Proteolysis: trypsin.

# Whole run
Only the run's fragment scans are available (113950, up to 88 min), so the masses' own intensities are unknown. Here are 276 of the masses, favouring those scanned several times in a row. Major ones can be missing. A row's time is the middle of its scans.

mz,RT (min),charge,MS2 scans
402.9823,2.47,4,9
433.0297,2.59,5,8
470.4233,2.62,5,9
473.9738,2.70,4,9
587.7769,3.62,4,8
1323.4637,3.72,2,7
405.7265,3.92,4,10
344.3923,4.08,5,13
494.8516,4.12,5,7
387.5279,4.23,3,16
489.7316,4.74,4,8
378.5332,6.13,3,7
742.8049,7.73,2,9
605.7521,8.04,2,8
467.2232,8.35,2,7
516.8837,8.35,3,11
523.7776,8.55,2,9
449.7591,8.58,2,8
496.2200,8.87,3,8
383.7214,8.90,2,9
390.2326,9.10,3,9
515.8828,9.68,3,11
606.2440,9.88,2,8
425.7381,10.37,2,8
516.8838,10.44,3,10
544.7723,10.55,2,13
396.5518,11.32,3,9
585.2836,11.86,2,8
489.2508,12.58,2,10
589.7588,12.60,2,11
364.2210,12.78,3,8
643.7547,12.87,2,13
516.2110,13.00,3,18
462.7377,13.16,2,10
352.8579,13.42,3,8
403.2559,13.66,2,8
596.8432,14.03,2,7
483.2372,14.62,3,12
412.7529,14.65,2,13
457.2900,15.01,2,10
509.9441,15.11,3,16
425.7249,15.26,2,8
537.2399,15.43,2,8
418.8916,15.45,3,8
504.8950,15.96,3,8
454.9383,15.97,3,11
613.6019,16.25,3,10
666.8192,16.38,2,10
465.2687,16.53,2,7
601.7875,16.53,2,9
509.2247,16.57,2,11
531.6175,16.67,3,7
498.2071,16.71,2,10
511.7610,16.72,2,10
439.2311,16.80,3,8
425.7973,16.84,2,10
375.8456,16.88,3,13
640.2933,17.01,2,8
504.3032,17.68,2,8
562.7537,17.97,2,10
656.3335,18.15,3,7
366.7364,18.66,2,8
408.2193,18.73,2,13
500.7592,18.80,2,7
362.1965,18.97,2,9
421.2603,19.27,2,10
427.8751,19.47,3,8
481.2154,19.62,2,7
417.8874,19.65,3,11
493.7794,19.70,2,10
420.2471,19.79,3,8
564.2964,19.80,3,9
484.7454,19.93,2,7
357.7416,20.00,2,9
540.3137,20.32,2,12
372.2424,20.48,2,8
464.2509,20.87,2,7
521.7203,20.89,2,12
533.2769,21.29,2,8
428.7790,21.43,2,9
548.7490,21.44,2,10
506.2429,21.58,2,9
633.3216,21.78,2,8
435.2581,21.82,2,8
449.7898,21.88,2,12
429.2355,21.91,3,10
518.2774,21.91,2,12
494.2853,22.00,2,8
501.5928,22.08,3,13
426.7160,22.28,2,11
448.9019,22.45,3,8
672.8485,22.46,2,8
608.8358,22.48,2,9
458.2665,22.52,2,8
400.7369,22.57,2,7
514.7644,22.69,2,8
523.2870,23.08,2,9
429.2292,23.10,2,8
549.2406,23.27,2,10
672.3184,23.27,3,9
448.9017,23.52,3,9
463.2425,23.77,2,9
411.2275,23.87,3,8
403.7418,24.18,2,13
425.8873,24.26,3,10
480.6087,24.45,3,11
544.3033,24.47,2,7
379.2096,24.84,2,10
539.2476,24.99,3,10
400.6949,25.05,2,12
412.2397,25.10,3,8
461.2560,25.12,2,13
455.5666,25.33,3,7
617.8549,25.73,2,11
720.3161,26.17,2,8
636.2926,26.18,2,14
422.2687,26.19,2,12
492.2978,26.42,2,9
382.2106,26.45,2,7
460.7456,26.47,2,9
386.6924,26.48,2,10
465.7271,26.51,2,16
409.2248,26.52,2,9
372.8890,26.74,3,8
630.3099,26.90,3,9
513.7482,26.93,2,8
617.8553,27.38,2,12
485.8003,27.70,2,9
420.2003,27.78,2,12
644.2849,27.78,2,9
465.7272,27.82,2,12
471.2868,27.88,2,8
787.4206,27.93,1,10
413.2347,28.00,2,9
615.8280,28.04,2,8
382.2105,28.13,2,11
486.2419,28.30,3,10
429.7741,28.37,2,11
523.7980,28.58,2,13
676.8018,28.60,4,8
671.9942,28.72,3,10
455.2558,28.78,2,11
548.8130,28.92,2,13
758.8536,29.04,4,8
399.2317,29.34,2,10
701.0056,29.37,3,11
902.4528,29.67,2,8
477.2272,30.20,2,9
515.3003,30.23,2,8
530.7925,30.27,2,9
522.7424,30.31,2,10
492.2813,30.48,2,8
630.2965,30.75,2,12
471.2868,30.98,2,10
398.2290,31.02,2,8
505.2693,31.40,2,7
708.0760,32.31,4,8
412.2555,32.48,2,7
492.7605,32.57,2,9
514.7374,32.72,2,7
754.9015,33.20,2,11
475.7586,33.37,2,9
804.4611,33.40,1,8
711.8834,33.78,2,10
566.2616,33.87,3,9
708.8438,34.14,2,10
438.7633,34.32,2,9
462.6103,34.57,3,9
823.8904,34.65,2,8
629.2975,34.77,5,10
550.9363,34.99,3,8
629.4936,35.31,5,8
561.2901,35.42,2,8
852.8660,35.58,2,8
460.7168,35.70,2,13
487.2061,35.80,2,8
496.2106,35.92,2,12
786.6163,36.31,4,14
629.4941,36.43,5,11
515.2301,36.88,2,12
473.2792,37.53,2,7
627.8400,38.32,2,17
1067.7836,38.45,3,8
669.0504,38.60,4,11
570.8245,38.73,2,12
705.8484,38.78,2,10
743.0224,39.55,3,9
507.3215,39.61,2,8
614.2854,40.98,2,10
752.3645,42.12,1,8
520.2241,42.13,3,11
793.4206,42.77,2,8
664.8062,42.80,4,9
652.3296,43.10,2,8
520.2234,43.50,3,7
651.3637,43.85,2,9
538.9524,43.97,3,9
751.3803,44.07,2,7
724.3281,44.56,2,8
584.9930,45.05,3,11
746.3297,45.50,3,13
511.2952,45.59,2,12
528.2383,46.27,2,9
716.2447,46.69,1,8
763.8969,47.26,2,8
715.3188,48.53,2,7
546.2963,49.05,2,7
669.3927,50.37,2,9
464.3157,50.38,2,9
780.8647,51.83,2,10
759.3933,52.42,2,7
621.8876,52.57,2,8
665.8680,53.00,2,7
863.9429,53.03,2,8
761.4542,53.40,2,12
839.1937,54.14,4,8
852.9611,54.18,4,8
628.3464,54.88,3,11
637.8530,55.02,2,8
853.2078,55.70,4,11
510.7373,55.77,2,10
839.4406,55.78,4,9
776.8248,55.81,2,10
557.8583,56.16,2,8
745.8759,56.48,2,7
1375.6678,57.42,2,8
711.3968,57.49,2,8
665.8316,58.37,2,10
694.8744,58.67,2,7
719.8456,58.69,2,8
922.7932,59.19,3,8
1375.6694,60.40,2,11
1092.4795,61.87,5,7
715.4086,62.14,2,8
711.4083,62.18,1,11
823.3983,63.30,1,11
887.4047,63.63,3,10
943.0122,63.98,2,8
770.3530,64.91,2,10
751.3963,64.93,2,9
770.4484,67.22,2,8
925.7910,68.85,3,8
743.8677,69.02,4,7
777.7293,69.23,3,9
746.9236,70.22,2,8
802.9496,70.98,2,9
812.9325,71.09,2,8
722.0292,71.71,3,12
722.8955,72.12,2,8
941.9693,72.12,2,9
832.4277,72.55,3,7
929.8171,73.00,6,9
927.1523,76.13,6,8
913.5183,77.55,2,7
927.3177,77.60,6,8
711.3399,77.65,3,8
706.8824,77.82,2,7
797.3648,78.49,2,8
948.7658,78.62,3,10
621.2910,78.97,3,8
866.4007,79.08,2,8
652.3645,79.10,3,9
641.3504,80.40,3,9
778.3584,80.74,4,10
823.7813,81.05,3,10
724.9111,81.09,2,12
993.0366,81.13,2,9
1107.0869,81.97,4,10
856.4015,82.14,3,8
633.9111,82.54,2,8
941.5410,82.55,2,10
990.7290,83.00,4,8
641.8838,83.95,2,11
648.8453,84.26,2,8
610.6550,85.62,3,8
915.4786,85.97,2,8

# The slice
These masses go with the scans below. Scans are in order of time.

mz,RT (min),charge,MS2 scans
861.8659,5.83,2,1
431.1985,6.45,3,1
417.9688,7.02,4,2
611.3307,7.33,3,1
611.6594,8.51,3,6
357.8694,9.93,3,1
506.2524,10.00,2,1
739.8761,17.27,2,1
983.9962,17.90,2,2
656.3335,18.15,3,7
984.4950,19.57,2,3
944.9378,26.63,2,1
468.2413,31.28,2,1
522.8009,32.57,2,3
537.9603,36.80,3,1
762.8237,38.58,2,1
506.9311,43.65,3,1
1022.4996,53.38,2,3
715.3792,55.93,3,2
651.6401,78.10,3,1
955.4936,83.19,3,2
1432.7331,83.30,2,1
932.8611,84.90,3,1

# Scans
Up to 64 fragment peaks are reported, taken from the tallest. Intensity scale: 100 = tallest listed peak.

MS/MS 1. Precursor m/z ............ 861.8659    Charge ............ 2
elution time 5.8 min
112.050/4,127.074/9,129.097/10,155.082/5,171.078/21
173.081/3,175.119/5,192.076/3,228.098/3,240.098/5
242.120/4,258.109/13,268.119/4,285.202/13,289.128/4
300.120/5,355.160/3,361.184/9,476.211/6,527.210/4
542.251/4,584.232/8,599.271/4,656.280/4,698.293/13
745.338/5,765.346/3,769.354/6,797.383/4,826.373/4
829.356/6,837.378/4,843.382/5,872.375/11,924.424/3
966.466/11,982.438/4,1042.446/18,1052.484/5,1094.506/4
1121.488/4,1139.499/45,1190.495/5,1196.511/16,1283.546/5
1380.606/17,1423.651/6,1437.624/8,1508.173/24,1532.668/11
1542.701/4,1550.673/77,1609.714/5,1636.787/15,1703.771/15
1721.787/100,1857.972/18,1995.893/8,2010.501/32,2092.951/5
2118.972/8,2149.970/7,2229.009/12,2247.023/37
Candidate: GDP[Oxidation]GPSGPP[Oxidation]GPP[Oxidation]GEDGER
P(correct): 0.70
Competing matches: nothing close
Marked peaks: 1550.673 -> y16; 1139.499 -> y11; 1042.446 -> y10; 1380.606 -> y14; 1196.511 -> y12; 258.109 -> a3; 1532.668 -> y16-H2O; 872.375 -> y8; 361.184 -> y3; 584.232 -> b7; 1437.624 -> y15; 476.211 -> y4; 1283.546 -> y13; 175.119 -> y1; 300.120 -> P[Oxidation]GE internal; 1121.488 -> y11-H2O; 527.210 -> b6; 355.160 -> P[Oxidation]GPS internal

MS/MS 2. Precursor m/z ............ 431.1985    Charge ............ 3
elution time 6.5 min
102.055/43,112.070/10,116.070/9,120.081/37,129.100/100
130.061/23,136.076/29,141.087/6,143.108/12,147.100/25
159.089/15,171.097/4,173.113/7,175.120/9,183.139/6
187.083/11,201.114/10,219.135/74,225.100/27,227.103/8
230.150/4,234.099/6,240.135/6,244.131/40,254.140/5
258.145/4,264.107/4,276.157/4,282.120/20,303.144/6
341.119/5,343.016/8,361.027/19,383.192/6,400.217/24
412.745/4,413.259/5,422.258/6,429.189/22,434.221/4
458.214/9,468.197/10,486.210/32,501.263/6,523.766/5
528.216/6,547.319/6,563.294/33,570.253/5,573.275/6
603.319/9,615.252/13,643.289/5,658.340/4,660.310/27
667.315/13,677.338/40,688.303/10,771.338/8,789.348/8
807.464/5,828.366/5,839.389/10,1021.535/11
Candidate: HSGFGENYRPQ
P(correct): 0.99
Competing matches: nothing close
Marked peaks: 102.055 -> imm(E); 244.131 -> y2; 677.338 -> y5; 120.081 -> imm(F); 563.294 -> y4; 486.210 -> b5; 136.076 -> imm(Y); 225.100 -> b2; 660.310 -> y5-NH3; 429.189 -> b4; 282.120 -> b3; 615.252 -> b6; 468.197 -> b5-H2O; 458.214 -> a5; 227.103 -> y2-NH3; 789.348 -> y6-NH3; 264.107 -> b3-H2O

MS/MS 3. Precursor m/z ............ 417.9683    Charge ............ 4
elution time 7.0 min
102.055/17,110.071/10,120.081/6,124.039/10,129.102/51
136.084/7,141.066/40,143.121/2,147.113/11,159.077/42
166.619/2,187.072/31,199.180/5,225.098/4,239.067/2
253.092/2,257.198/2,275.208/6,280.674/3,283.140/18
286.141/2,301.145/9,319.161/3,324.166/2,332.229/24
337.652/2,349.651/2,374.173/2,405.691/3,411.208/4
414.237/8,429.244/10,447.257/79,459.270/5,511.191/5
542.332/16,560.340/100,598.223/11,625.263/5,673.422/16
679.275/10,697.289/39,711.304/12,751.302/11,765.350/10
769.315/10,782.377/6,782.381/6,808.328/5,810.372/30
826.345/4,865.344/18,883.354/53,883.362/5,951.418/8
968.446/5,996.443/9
Candidate: GEVSHDGSNLIIN[Deamidated]GKK
P(correct): 0.99
Competing matches: nothing close
Marked peaks: 560.340 -> y5; 447.257 -> y4; 883.354 -> b9; 129.102 -> y1-H2O; 159.077 -> a2; 187.072 -> b2; 332.229 -> y3; 865.344 -> b9-H2O; 102.055 -> imm(E); 673.422 -> y6; 147.113 -> y1; 751.302 -> b8-H2O; 429.244 -> y4-H2O; 769.315 -> b8; 110.071 -> imm(H); 996.443 -> b10; 414.237 -> IN[Deamidated]GK internal; 275.208 -> y2; 968.446 -> a10; 625.263 -> b6; 225.098 -> SH internal; 280.674 -> y5^2; 324.166 -> VSH internal; 166.619 -> y3^2; 253.092 -> HD internal; 286.141 -> b3; 257.198 -> y2-H2O

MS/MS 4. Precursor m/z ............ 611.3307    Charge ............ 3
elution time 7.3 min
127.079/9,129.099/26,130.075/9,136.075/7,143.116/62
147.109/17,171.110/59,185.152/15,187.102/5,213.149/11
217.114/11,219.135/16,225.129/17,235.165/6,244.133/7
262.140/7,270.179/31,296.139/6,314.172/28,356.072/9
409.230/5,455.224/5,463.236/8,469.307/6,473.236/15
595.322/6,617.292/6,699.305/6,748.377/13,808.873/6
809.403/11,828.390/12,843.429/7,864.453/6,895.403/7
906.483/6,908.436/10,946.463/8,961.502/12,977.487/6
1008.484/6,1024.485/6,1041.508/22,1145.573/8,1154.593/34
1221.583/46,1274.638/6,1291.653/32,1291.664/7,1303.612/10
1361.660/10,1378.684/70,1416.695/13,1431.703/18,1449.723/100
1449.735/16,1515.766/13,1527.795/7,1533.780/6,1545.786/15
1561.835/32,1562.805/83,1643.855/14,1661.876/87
Candidate: AVVLASHLGRPNGSPNDK
P(correct): 0.99
Competing matches: nothing close
Marked peaks: 1449.723 -> y14; 1661.876 -> y16; 1562.805 -> y15; 1378.684 -> y13; 143.116 -> a2; 171.110 -> b2; 1154.593 -> y11; 1291.653 -> y12; 270.179 -> b3; 1041.508 -> y10; 1431.703 -> y14-H2O; 1545.786 -> y15-NH3; 473.236 -> y4; 1643.855 -> y16-H2O; 828.390 -> y8; 1361.660 -> y13-NH3; 262.140 -> y2; 244.133 -> y2-H2O; 617.292 -> y6; 1024.485 -> y10-NH3; 455.224 -> y4-H2O

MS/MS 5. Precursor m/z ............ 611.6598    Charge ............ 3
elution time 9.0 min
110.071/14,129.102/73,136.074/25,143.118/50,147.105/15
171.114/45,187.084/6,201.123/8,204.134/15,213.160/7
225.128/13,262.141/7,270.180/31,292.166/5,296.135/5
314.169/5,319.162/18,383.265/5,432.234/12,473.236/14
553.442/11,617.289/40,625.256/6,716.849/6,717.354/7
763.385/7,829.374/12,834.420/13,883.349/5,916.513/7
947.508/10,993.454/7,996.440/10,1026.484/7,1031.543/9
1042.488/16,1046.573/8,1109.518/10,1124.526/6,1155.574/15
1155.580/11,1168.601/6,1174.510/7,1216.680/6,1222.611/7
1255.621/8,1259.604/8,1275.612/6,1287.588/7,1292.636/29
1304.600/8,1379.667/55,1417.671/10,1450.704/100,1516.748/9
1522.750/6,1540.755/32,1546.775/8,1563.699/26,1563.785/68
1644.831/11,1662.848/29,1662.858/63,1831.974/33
Relative to scan 4, this peptide measures about 0.99 Da heavier. Shared peaks include that scan's b2, b3, y2, y4 and y6. Shifted by that mass: scan 4's y8 to 829.374, y10 to 1042.488, y11 to 1155.574, y12 to 1292.636, y13 to 1379.667.
Candidate: AVVLASHLGRPN[Deamidated]GSPNDK
P(correct): 0.99
Competing matches: nothing close
Marked peaks: 1450.704 -> y14; 129.102 -> y1-H2O; 1563.785 -> y15; 1662.858 -> y16; 1379.667 -> y13; 143.118 -> a2; 171.114 -> b2; 617.289 -> y6; 270.180 -> b3; 1292.636 -> y12; 1042.488 -> y10; 1155.574 -> y11; 473.236 -> y4; 110.071 -> imm(H); 829.374 -> y8; 1644.831 -> y16-H2O; 1546.775 -> y15-NH3; 213.160 -> VL internal; 717.354 -> y14-H2O^2 iso1; 262.141 -> y2; 1216.680 -> b12; 1275.612 -> y12-NH3; 716.849 -> y14-H2O^2; 383.265 -> b4; 296.135 -> ASH internal

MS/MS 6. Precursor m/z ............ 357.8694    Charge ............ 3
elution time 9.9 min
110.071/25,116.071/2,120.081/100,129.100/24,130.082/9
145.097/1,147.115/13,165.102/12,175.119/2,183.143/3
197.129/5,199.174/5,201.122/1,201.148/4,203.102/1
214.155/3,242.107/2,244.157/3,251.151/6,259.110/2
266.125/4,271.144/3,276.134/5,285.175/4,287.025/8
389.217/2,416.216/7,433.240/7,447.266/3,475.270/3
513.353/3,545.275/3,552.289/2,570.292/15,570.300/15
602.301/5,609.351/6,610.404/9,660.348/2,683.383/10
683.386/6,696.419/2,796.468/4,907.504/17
Candidate: FQLIHQGTK
P(correct): 0.50
Competing matches: FQLLHQGTK, probability 0.50
Marked peaks under the best match: 120.081 -> imm(F); 110.071 -> imm(H); 907.504 -> y8-NH3; 570.300 -> y5; 147.115 -> y1; 683.383 -> y6; 433.240 -> y4; 416.216 -> y4-NH3; 251.151 -> IH internal; 276.134 -> b2; 266.125 -> HQ internal; 796.468 -> y7; 552.289 -> y5-H2O; 259.110 -> b2-NH3; 116.071 -> y2-NH3^2; 389.217 -> b3

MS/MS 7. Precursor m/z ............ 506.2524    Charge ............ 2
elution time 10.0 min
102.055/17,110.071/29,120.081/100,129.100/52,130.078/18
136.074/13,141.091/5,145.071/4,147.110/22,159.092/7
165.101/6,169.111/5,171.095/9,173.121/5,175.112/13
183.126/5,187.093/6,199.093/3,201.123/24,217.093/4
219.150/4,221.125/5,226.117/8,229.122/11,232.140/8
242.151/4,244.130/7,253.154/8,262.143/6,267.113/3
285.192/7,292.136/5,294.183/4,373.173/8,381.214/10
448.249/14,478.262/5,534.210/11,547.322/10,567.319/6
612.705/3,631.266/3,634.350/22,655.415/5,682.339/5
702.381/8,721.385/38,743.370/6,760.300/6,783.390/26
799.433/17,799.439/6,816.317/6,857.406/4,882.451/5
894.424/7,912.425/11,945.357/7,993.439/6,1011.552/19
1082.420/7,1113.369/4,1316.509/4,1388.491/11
Candidate: VETDSVSFK
P(correct): 0.99
Competing matches: nothing close
Marked peaks: 120.081 -> imm(F); 783.390 -> y7; 201.123 -> a2; 102.055 -> imm(E); 229.122 -> b2; 912.425 -> y8; 381.214 -> y3; 894.424 -> y8-H2O; 567.319 -> y5; 682.339 -> y6; 294.183 -> y2

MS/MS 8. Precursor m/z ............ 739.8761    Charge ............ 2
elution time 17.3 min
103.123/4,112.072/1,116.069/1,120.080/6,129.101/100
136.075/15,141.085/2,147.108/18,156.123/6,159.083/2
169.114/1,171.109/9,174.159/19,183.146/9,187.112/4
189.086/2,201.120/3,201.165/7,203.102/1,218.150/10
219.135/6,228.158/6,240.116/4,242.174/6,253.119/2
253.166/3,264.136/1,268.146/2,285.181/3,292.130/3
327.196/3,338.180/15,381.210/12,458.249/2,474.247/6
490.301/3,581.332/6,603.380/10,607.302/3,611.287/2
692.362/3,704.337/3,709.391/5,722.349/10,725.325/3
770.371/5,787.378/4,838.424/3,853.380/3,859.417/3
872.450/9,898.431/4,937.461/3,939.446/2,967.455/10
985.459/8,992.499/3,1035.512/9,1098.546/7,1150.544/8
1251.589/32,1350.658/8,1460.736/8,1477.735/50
Candidate: KVTDYYQSIYAK
P(correct): 0.90
Competing matches: nothing close
Marked peaks: 129.101 -> y1-H2O; 1251.589 -> y10; 136.075 -> imm(Y); 381.210 -> y3; 218.150 -> y2; 967.455 -> b8-H2O; 1035.512 -> y8; 872.450 -> y7; 985.459 -> b8; 1150.544 -> y9; 1350.658 -> y11; 1098.546 -> b9; 581.332 -> y5; 709.391 -> y6; 770.371 -> b6; 898.431 -> b7; 692.362 -> y6-NH3; 607.302 -> b5

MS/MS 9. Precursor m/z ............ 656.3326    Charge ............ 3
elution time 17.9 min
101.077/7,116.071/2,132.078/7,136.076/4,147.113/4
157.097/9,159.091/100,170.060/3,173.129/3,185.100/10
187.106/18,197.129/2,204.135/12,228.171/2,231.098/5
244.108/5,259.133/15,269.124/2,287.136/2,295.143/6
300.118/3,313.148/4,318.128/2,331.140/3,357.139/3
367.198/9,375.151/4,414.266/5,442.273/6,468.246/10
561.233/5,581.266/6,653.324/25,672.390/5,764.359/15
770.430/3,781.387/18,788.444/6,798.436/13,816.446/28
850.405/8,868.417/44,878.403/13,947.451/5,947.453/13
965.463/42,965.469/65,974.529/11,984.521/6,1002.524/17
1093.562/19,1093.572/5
Candidate: KVTITESGWPSQGQTYGK
P(correct): 0.99
Competing matches: nothing close
Marked peaks: 159.091 -> imm(W); 965.469 -> y9; 868.417 -> y8; 816.446 -> b8; 653.324 -> y6; 781.387 -> y7; 187.106 -> y2-NH3; 1002.524 -> b9; 764.359 -> y7-NH3; 798.436 -> b8-H2O; 947.453 -> y9-H2O; 204.135 -> y2; 974.529 -> a9; 468.246 -> y4; 367.198 -> y3; 850.405 -> y8-H2O; 984.521 -> b9-H2O; 231.098 -> TE internal; 672.390 -> b6; 244.108 -> GW internal; 147.113 -> y1; 313.148 -> PSQ internal; 375.151 -> TESG internal; 136.076 -> imm(Y); 331.140 -> SGW internal; 300.118 -> TES-H2O internal; 287.136 -> GQT internal; 318.128 -> TES internal; 269.124 -> GQT-H2O internal; 228.171 -> b2

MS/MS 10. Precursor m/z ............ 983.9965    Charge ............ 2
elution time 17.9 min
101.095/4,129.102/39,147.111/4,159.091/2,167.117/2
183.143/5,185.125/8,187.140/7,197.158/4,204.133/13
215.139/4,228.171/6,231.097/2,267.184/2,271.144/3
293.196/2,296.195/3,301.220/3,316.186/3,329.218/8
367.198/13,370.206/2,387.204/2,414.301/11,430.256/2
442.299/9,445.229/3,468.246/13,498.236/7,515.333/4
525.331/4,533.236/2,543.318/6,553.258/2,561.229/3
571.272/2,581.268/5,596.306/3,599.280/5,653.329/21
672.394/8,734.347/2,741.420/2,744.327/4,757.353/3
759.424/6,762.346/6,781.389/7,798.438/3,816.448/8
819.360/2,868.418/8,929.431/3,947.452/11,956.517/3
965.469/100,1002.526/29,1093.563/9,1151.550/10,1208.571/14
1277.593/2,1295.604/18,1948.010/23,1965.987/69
Same neutral mass as scan 9, at another charge and at about the same time. The peaks in common include scan 9's y1, y2, y3, y4, y6, y7, y8 and y9.
Candidate: KVTITESGWPSQGQTYGK
P(correct): 0.99
Competing matches: nothing close
Marked peaks: 965.469 -> y9; 129.102 -> y1-H2O; 1002.526 -> b9; 653.329 -> y6; 1295.604 -> y12; 1208.571 -> y11; 204.133 -> y2; 468.246 -> y4; 367.198 -> y3; 947.452 -> y9-H2O; 1151.550 -> y10; 442.299 -> b4; 672.394 -> b6; 329.218 -> b3; 868.418 -> y8; 816.448 -> b8; 781.389 -> y7; 759.424 -> b7; 228.171 -> b2; 599.280 -> PSQGQT internal; 147.111 -> y1; 215.139 -> TI internal; 596.306 -> y5; 798.438 -> b8-H2O; 445.229 -> TITE internal; 301.220 -> a3; 316.186 -> TIT internal; 741.420 -> b7-H2O; 1277.593 -> y12-H2O; 231.097 -> TE internal; 159.091 -> imm(W)

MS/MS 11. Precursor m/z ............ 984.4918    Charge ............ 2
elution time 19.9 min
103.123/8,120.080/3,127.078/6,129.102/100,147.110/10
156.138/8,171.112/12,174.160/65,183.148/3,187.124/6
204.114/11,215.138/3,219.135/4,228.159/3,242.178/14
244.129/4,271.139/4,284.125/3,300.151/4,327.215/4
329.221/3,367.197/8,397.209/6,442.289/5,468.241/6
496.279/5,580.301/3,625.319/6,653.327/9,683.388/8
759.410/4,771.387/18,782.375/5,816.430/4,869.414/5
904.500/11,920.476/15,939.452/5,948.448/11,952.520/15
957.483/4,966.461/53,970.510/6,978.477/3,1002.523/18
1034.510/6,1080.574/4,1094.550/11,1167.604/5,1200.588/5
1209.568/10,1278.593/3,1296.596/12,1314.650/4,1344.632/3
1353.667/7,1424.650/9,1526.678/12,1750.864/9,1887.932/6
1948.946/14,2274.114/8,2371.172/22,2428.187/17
Compared with scan 10, this peptide measures about 0.99 Da heavier. Recurring here: scan 10's b3, b7, b8, b9, y1, y3, y4 and y6. Shifted by that mass: scan 10's y7 to 782.375, y8 to 869.414, y9 to 966.461, y11 to 1209.568, y12 to 1296.596.
Candidate: KVTITESGWPSQ[Deamidated]GQTYGK
P(correct): 0.85
Competing matches: KVTITESGWPSQGQ[Deamidated]TYGK, probability 0.15
Marked peaks under the best match: 129.102 -> y1-H2O; 966.461 -> y9; 1002.523 -> b9; 1296.596 -> y12; 1526.678 -> y14; 948.448 -> y9-H2O; 147.110 -> y1; 1209.568 -> y11; 653.327 -> y6; 367.197 -> y3; 468.241 -> y4; 782.375 -> y7; 869.414 -> y8; 816.430 -> b8; 759.410 -> b7; 329.221 -> b3; 1278.593 -> y12-H2O

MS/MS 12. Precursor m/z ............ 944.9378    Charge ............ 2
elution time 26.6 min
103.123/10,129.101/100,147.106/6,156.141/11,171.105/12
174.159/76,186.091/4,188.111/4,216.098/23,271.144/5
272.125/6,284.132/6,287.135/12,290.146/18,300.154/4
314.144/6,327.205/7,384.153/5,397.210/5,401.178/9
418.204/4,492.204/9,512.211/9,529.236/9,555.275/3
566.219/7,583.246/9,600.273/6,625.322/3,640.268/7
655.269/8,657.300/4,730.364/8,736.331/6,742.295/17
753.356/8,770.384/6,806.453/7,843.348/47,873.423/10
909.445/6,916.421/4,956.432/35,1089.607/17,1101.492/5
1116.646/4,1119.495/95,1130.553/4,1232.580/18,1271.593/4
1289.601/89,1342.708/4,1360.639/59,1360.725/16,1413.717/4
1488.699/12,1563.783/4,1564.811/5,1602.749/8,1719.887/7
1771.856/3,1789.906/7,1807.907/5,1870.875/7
Candidate: TNANQAGIYITSYSDDR
P(correct): 0.99
Competing matches: nothing close
Marked peaks: 1119.495 -> y9; 1289.601 -> y11; 1360.639 -> y12; 843.348 -> y7; 956.432 -> y8; 216.098 -> b2; 290.146 -> y2; 1232.580 -> y10; 742.295 -> y6; 1488.699 -> y13; 287.135 -> b3; 583.246 -> b6-NH3; 492.204 -> y4; 529.236 -> b5; 512.211 -> b5-NH3; 401.178 -> b4; 655.269 -> y5; 753.356 -> b8-NH3; 1602.749 -> y14; 640.268 -> b7-NH3; 314.144 -> ANQ internal; 770.384 -> b8; 600.273 -> b6; 384.153 -> b4-NH3; 1101.492 -> y9-H2O; 916.421 -> b9-NH3; 1271.593 -> y11-H2O; 657.300 -> b7; 1130.553 -> b11-NH3

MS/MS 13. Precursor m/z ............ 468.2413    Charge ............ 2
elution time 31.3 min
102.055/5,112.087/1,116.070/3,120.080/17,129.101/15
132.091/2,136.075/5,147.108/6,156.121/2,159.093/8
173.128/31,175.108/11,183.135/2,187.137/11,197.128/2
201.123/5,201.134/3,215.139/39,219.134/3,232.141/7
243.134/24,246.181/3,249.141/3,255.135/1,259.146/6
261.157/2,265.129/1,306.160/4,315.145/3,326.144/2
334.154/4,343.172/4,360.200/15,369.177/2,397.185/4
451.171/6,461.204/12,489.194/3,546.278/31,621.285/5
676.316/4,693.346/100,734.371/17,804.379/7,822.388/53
Candidate: IEFWQGR
P(correct): 0.99
Competing matches: nothing close
Marked peaks: 693.346 -> y5; 822.388 -> y6; 215.139 -> a2; 546.278 -> y4; 243.134 -> b2; 120.080 -> imm(F); 360.200 -> y3; 159.093 -> imm(W); 804.379 -> y6-H2O; 232.141 -> y2; 102.055 -> imm(E); 343.172 -> y3-NH3; 306.160 -> FW-CO internal; 676.316 -> y5-NH3; 334.154 -> FW internal; 315.145 -> WQ internal; 265.129 -> y4-NH3^2; 112.087 -> imm(R-NH3)

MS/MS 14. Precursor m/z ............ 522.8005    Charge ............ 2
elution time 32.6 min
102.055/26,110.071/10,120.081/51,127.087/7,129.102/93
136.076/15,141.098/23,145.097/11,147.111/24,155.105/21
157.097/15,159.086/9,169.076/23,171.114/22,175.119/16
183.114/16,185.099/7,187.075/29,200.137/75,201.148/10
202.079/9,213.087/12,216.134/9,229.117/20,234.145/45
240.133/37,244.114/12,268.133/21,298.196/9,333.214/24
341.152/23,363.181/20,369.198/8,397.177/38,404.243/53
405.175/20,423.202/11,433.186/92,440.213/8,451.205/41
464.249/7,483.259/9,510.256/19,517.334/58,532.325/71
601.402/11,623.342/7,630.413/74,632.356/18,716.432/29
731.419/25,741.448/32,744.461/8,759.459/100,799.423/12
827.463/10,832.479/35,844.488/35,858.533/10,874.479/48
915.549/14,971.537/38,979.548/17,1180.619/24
Candidate: EGVELLAVSK
P(correct): 0.99
Competing matches: nothing close
Marked peaks: 759.459 -> y7; 129.102 -> y1-H2O; 630.413 -> y6; 517.334 -> y5; 404.243 -> y4; 234.145 -> y2; 397.177 -> b4-H2O; 741.448 -> y7-H2O; 102.055 -> a1; 147.111 -> y1; 333.214 -> y3; 268.133 -> b3-H2O; 510.256 -> b5-H2O; 915.549 -> y9; 858.533 -> y8; 216.134 -> y2-H2O; 623.342 -> b6-H2O
Likely also present: NIGVSNFTVEDLKK (3+, m/z 521.95): 632.356 -> y5; 832.479 -> y7; 979.548 -> y8; 1180.619 -> y10

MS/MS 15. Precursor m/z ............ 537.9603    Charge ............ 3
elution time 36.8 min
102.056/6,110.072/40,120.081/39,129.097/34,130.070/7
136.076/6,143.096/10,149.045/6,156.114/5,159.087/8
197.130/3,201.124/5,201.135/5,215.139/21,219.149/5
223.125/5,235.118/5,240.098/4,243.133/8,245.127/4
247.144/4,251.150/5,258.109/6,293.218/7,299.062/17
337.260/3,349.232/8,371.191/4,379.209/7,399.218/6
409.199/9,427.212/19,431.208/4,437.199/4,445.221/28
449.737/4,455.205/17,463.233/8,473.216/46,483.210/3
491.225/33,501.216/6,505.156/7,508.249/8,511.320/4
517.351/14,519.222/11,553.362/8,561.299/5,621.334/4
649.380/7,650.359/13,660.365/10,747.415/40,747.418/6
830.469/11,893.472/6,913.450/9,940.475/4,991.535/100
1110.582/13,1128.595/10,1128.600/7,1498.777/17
Candidate: IEQLHPFPYAQLR
P(correct): 0.99
Competing matches: nothing close
Marked peaks: 991.535 -> y8; 747.415 -> y6; 110.072 -> imm(H); 120.081 -> imm(F); 215.139 -> a2; 1498.777 -> y12; 650.359 -> y5; 1128.595 -> y9; 243.133 -> b2; 508.249 -> EQLH internal; 379.209 -> QLH internal; 136.076 -> imm(Y); 102.056 -> imm(E); 621.334 -> b5; 371.191 -> b3

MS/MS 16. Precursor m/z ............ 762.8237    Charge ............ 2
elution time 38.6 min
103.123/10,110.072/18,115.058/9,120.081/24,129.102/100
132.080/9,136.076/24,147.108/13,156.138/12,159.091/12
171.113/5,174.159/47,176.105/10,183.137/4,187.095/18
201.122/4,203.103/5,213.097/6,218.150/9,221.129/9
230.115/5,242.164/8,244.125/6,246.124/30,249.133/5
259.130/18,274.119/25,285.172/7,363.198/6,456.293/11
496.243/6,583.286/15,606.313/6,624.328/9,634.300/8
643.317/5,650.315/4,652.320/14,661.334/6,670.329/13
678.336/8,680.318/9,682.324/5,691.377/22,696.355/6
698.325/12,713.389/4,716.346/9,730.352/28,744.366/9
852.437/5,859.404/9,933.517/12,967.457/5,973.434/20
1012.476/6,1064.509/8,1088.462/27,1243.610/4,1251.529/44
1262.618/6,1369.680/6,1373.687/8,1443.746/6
Candidate: SWYDNEFGYSTR
P(correct): 0.99
Competing matches: nothing close
Marked peaks: 1251.529 -> y10; 246.124 -> a2; 730.352 -> y6; 1088.462 -> y9; 274.119 -> b2; 136.076 -> imm(Y); 120.081 -> imm(F); 973.434 -> y8; 583.286 -> y5; 159.091 -> imm(W); 859.404 -> y7; 363.198 -> y3

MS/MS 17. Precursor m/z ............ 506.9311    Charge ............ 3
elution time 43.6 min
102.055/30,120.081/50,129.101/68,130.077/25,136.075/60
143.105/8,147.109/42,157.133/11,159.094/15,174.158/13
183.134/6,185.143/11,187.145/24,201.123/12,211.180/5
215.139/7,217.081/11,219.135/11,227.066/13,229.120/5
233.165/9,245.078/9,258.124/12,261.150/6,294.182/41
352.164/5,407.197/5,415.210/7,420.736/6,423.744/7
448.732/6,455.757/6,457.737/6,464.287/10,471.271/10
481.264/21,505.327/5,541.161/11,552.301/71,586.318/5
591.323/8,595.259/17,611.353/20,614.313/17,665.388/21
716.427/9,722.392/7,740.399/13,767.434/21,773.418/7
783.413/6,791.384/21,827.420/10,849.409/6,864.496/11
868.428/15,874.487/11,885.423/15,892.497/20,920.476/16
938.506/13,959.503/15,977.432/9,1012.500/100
Candidate: KIDAGEYEFGFLK selected as M+2
P(correct): 0.90
Competing matches: nothing close
Marked peaks: 129.101 -> y1-H2O; 136.075 -> imm(Y); 120.081 -> imm(F); 102.055 -> imm(E); 611.353 -> y5; 614.313 -> b6; 740.399 -> y6; 464.287 -> y4; 722.392 -> y6-H2O; 586.318 -> a6

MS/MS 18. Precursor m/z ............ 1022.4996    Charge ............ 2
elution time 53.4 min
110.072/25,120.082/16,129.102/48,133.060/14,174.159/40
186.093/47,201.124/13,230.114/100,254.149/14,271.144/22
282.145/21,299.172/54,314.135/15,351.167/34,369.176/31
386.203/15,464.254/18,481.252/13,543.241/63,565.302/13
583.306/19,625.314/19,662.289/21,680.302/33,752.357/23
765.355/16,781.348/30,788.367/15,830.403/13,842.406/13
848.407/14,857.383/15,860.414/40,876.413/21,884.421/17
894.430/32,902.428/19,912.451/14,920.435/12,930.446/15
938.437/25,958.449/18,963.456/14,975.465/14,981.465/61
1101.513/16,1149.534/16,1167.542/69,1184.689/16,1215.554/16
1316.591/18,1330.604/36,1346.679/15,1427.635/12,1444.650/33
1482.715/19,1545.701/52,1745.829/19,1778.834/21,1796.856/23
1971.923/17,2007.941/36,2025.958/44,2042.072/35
Candidate: QGISLTNYWSLTHPSEPN
P(correct): 0.90
Competing matches: nothing close
Marked peaks: 230.114 -> y2; 1167.542 -> y10; 543.241 -> y5; 981.465 -> y9; 299.172 -> b3; 1545.701 -> y13; 860.414 -> b8-NH3; 1330.604 -> y11; 680.302 -> y6; 1444.650 -> y12; 894.430 -> y8; 369.176 -> b4-NH3; 781.348 -> y7; 110.072 -> imm(H); 1796.856 -> b16-H2O; 282.145 -> b3-NH3; 662.289 -> y6-H2O; 876.413 -> y8-H2O; 583.306 -> b6-NH3; 1149.534 -> y10-H2O; 386.203 -> b4; 314.135 -> PSE internal; 1346.679 -> b12-H2O; 963.456 -> y9-H2O; 133.060 -> y1; 201.124 -> IS internal; 1427.635 -> y12-NH3

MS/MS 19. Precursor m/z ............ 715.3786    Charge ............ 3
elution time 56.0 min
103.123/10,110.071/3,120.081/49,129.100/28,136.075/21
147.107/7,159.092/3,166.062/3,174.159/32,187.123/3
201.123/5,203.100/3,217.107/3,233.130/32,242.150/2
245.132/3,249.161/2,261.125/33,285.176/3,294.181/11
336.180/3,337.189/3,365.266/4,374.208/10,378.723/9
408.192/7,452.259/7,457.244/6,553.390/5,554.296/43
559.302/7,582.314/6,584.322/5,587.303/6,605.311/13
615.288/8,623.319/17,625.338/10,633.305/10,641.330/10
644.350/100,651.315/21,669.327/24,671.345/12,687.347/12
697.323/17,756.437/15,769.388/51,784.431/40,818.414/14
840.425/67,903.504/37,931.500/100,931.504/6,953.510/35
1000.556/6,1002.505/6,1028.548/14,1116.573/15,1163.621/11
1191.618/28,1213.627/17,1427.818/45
Candidate: IGRQESLFPYLAGSAPYFK
P(correct): 0.99
Competing matches: nothing close
Marked peaks: 931.500 -> b8; 840.425 -> y8; 769.388 -> y7; 120.081 -> imm(F); 554.296 -> y4; 784.431 -> b7; 903.504 -> a8; 953.510 -> y9; 261.125 -> PY internal; 233.130 -> PY-CO internal; 1191.618 -> b10; 136.075 -> imm(Y); 1213.627 -> y11; 1116.573 -> y10; 756.437 -> a7; 1028.548 -> b9; 671.345 -> b6; 1163.621 -> a10; 294.181 -> y2; 374.208 -> PYL internal; 625.338 -> y5; 408.192 -> FPY internal; 457.244 -> y3; 587.303 -> b10-H2O^2; 1000.556 -> a9; 201.123 -> SL internal; 336.180 -> b6^2; 242.150 -> LAG internal

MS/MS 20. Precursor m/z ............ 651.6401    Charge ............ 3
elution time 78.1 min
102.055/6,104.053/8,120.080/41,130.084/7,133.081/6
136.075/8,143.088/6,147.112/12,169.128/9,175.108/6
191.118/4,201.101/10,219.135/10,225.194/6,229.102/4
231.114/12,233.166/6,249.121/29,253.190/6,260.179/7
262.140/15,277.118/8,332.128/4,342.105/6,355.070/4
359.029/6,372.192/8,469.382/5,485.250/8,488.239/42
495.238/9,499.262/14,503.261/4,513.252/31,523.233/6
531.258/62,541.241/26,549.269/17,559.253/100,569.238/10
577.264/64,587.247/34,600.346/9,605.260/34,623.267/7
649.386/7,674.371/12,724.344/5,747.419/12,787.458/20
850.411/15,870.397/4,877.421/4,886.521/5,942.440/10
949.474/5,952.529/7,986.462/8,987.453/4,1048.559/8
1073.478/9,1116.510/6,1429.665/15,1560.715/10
Candidate: EFLMAEIEHFVDP[Oxidation]NDK selected as M+3
P(correct): 0.30
Competing matches: nothing close
Marked peaks: 120.080 -> imm(F); 249.121 -> a2; 262.140 -> y2; 1429.665 -> y12; 850.411 -> y7; 147.112 -> y1; 1560.715 -> y13; 104.053 -> imm(M); 277.118 -> b2; 372.192 -> b3-H2O; 130.084 -> y1-NH3; 1116.510 -> y9; 102.055 -> a1; 987.453 -> y8; 332.128 -> MAE internal

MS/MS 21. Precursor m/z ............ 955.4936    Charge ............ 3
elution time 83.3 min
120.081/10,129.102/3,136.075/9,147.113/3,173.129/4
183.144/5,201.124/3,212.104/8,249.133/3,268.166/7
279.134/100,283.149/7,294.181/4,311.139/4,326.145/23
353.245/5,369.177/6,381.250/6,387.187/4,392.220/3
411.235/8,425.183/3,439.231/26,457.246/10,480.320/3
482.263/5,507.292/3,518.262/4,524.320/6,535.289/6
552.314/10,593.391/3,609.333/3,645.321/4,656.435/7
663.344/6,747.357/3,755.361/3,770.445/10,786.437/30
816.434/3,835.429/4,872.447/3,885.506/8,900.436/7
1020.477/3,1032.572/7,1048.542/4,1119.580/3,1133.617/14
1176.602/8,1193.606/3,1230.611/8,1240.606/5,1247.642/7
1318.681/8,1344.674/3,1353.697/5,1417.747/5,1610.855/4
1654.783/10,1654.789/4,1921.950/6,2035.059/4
Candidate: YFNPIGAHPSGVIGEDPLGIPNNLLPY
P(correct): 0.90
Competing matches: nothing close
Marked peaks: 279.134 -> y2; 439.231 -> IPNN internal; 326.145 -> PNN internal; 552.314 -> PNNLL internal; 1654.783 -> b16; 120.081 -> imm(F); 136.075 -> imm(Y); 900.436 -> b8; 268.166 -> PIG internal; 283.149 -> a2; 381.250 -> PLGI internal; 1921.950 -> b19; 1353.697 -> b13; 1240.606 -> b12; 311.139 -> b2; 392.220 -> y3; 425.183 -> b3; 872.447 -> a8

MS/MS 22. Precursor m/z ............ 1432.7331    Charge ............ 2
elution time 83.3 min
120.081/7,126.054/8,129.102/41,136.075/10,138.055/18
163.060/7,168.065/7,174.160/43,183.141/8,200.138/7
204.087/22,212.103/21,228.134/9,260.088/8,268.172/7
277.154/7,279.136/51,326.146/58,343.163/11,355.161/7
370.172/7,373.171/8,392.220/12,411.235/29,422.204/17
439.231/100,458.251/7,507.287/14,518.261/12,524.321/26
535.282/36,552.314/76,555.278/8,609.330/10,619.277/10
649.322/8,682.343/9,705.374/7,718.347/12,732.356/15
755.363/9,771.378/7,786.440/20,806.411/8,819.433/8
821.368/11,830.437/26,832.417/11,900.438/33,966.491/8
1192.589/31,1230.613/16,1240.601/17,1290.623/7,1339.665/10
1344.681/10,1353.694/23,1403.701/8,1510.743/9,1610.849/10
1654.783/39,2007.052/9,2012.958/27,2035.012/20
The same neutral mass as scan 21, in a different charge state and at about the same time. Recurring here: that scan's b8, b12, b13, b16, y2 and y3.
Candidate: YFNPIGAHPSGVIGEDPLGIPNNLLPY
P(correct): 0.90
Competing matches: nothing close
Marked peaks: 439.231 -> IPNN internal; 552.314 -> PNNLL internal; 326.146 -> PNN internal; 279.136 -> y2; 1654.783 -> b16; 900.438 -> b8; 830.437 -> y7; 1353.694 -> b13; 2035.012 -> b20; 1240.601 -> b12; 392.220 -> y3; 136.075 -> imm(Y); 120.081 -> imm(F)

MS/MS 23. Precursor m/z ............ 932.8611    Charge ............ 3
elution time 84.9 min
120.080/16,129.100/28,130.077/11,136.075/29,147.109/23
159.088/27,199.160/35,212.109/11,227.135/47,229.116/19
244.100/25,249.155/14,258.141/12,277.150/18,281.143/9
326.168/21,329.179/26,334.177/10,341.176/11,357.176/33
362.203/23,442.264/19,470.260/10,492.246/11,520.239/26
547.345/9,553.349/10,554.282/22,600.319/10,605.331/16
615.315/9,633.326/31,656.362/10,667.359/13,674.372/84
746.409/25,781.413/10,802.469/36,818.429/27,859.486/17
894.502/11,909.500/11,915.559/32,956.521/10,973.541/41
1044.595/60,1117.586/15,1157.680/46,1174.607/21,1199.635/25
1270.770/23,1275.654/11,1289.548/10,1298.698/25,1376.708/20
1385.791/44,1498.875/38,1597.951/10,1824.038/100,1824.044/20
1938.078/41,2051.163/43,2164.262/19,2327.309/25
Candidate: IN[Deamidated]AGLYILNPEVIDLIELKPTSIEK
P(correct): 0.98
Competing matches: nothing close
Marked peaks: 1824.038 -> y16; 674.372 -> y6; 1044.595 -> y9; 1157.680 -> y10; 1385.791 -> y12; 2051.163 -> y18; 973.541 -> b9; 1938.078 -> y17; 1498.875 -> y13; 802.469 -> y7; 357.176 -> b4; 915.559 -> y8; 633.326 -> b6; 136.075 -> imm(Y); 329.179 -> y6-NH3^2; 1199.635 -> b11; 1298.698 -> b12; 2327.309 -> y20; 746.409 -> b7; 1270.770 -> y11; 554.282 -> PEVID internal; 229.116 -> b2; 442.264 -> a5; 2164.262 -> y19; 859.486 -> b8; 605.331 -> a6; 258.141 -> y2-H2O; 1597.951 -> y14; 656.362 -> y6-H2O; 470.260 -> b5; 334.177 -> GLY internal; 956.521 -> b9-NH3; 615.315 -> b6-H2O

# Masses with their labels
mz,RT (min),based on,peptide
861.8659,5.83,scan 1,GDP[Oxidation]GPSGPP[Oxidation]GPP[Oxidation]GEDGER (uncertain)
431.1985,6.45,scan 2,HSGFGENYRPQ
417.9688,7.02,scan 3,GEVSHDGSNLIIN[Deamidated]GKK
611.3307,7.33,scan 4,AVVLASHLGRPNGSPNDK
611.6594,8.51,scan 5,AVVLASHLGRPN[Deamidated]GSPNDK
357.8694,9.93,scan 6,FQLIHQGTK (I or L uncertain)
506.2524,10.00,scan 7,VETDSVSFK
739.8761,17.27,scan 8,KVTDYYQSIYAK
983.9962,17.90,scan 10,KVTITESGWPSQGQTYGK
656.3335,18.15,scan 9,KVTITESGWPSQGQTYGK
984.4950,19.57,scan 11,KVTITESGWPSQ[Deamidated]GQTYGK (site uncertain)
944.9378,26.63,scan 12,TNANQAGIYITSYSDDR
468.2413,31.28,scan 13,IEFWQGR
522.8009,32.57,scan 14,EGVELLAVSK
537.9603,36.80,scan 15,IEQLHPFPYAQLR
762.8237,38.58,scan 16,SWYDNEFGYSTR
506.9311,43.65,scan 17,KIDAGEYEFGFLK selected as M+2
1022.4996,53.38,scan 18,QGISLTNYWSLTHPSEPN
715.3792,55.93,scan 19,IGRQESLFPYLAGSAPYFK
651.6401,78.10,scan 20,EFLMAEIEHFVDP[Oxidation]NDK selected as M+3 (only a guess)
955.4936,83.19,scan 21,YFNPIGAHPSGVIGEDPLGIPNNLLPY
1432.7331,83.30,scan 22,YFNPIGAHPSGVIGEDPLGIPNNLLPY
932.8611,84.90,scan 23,IN[Deamidated]AGLYILNPEVIDLIELKPTSIEK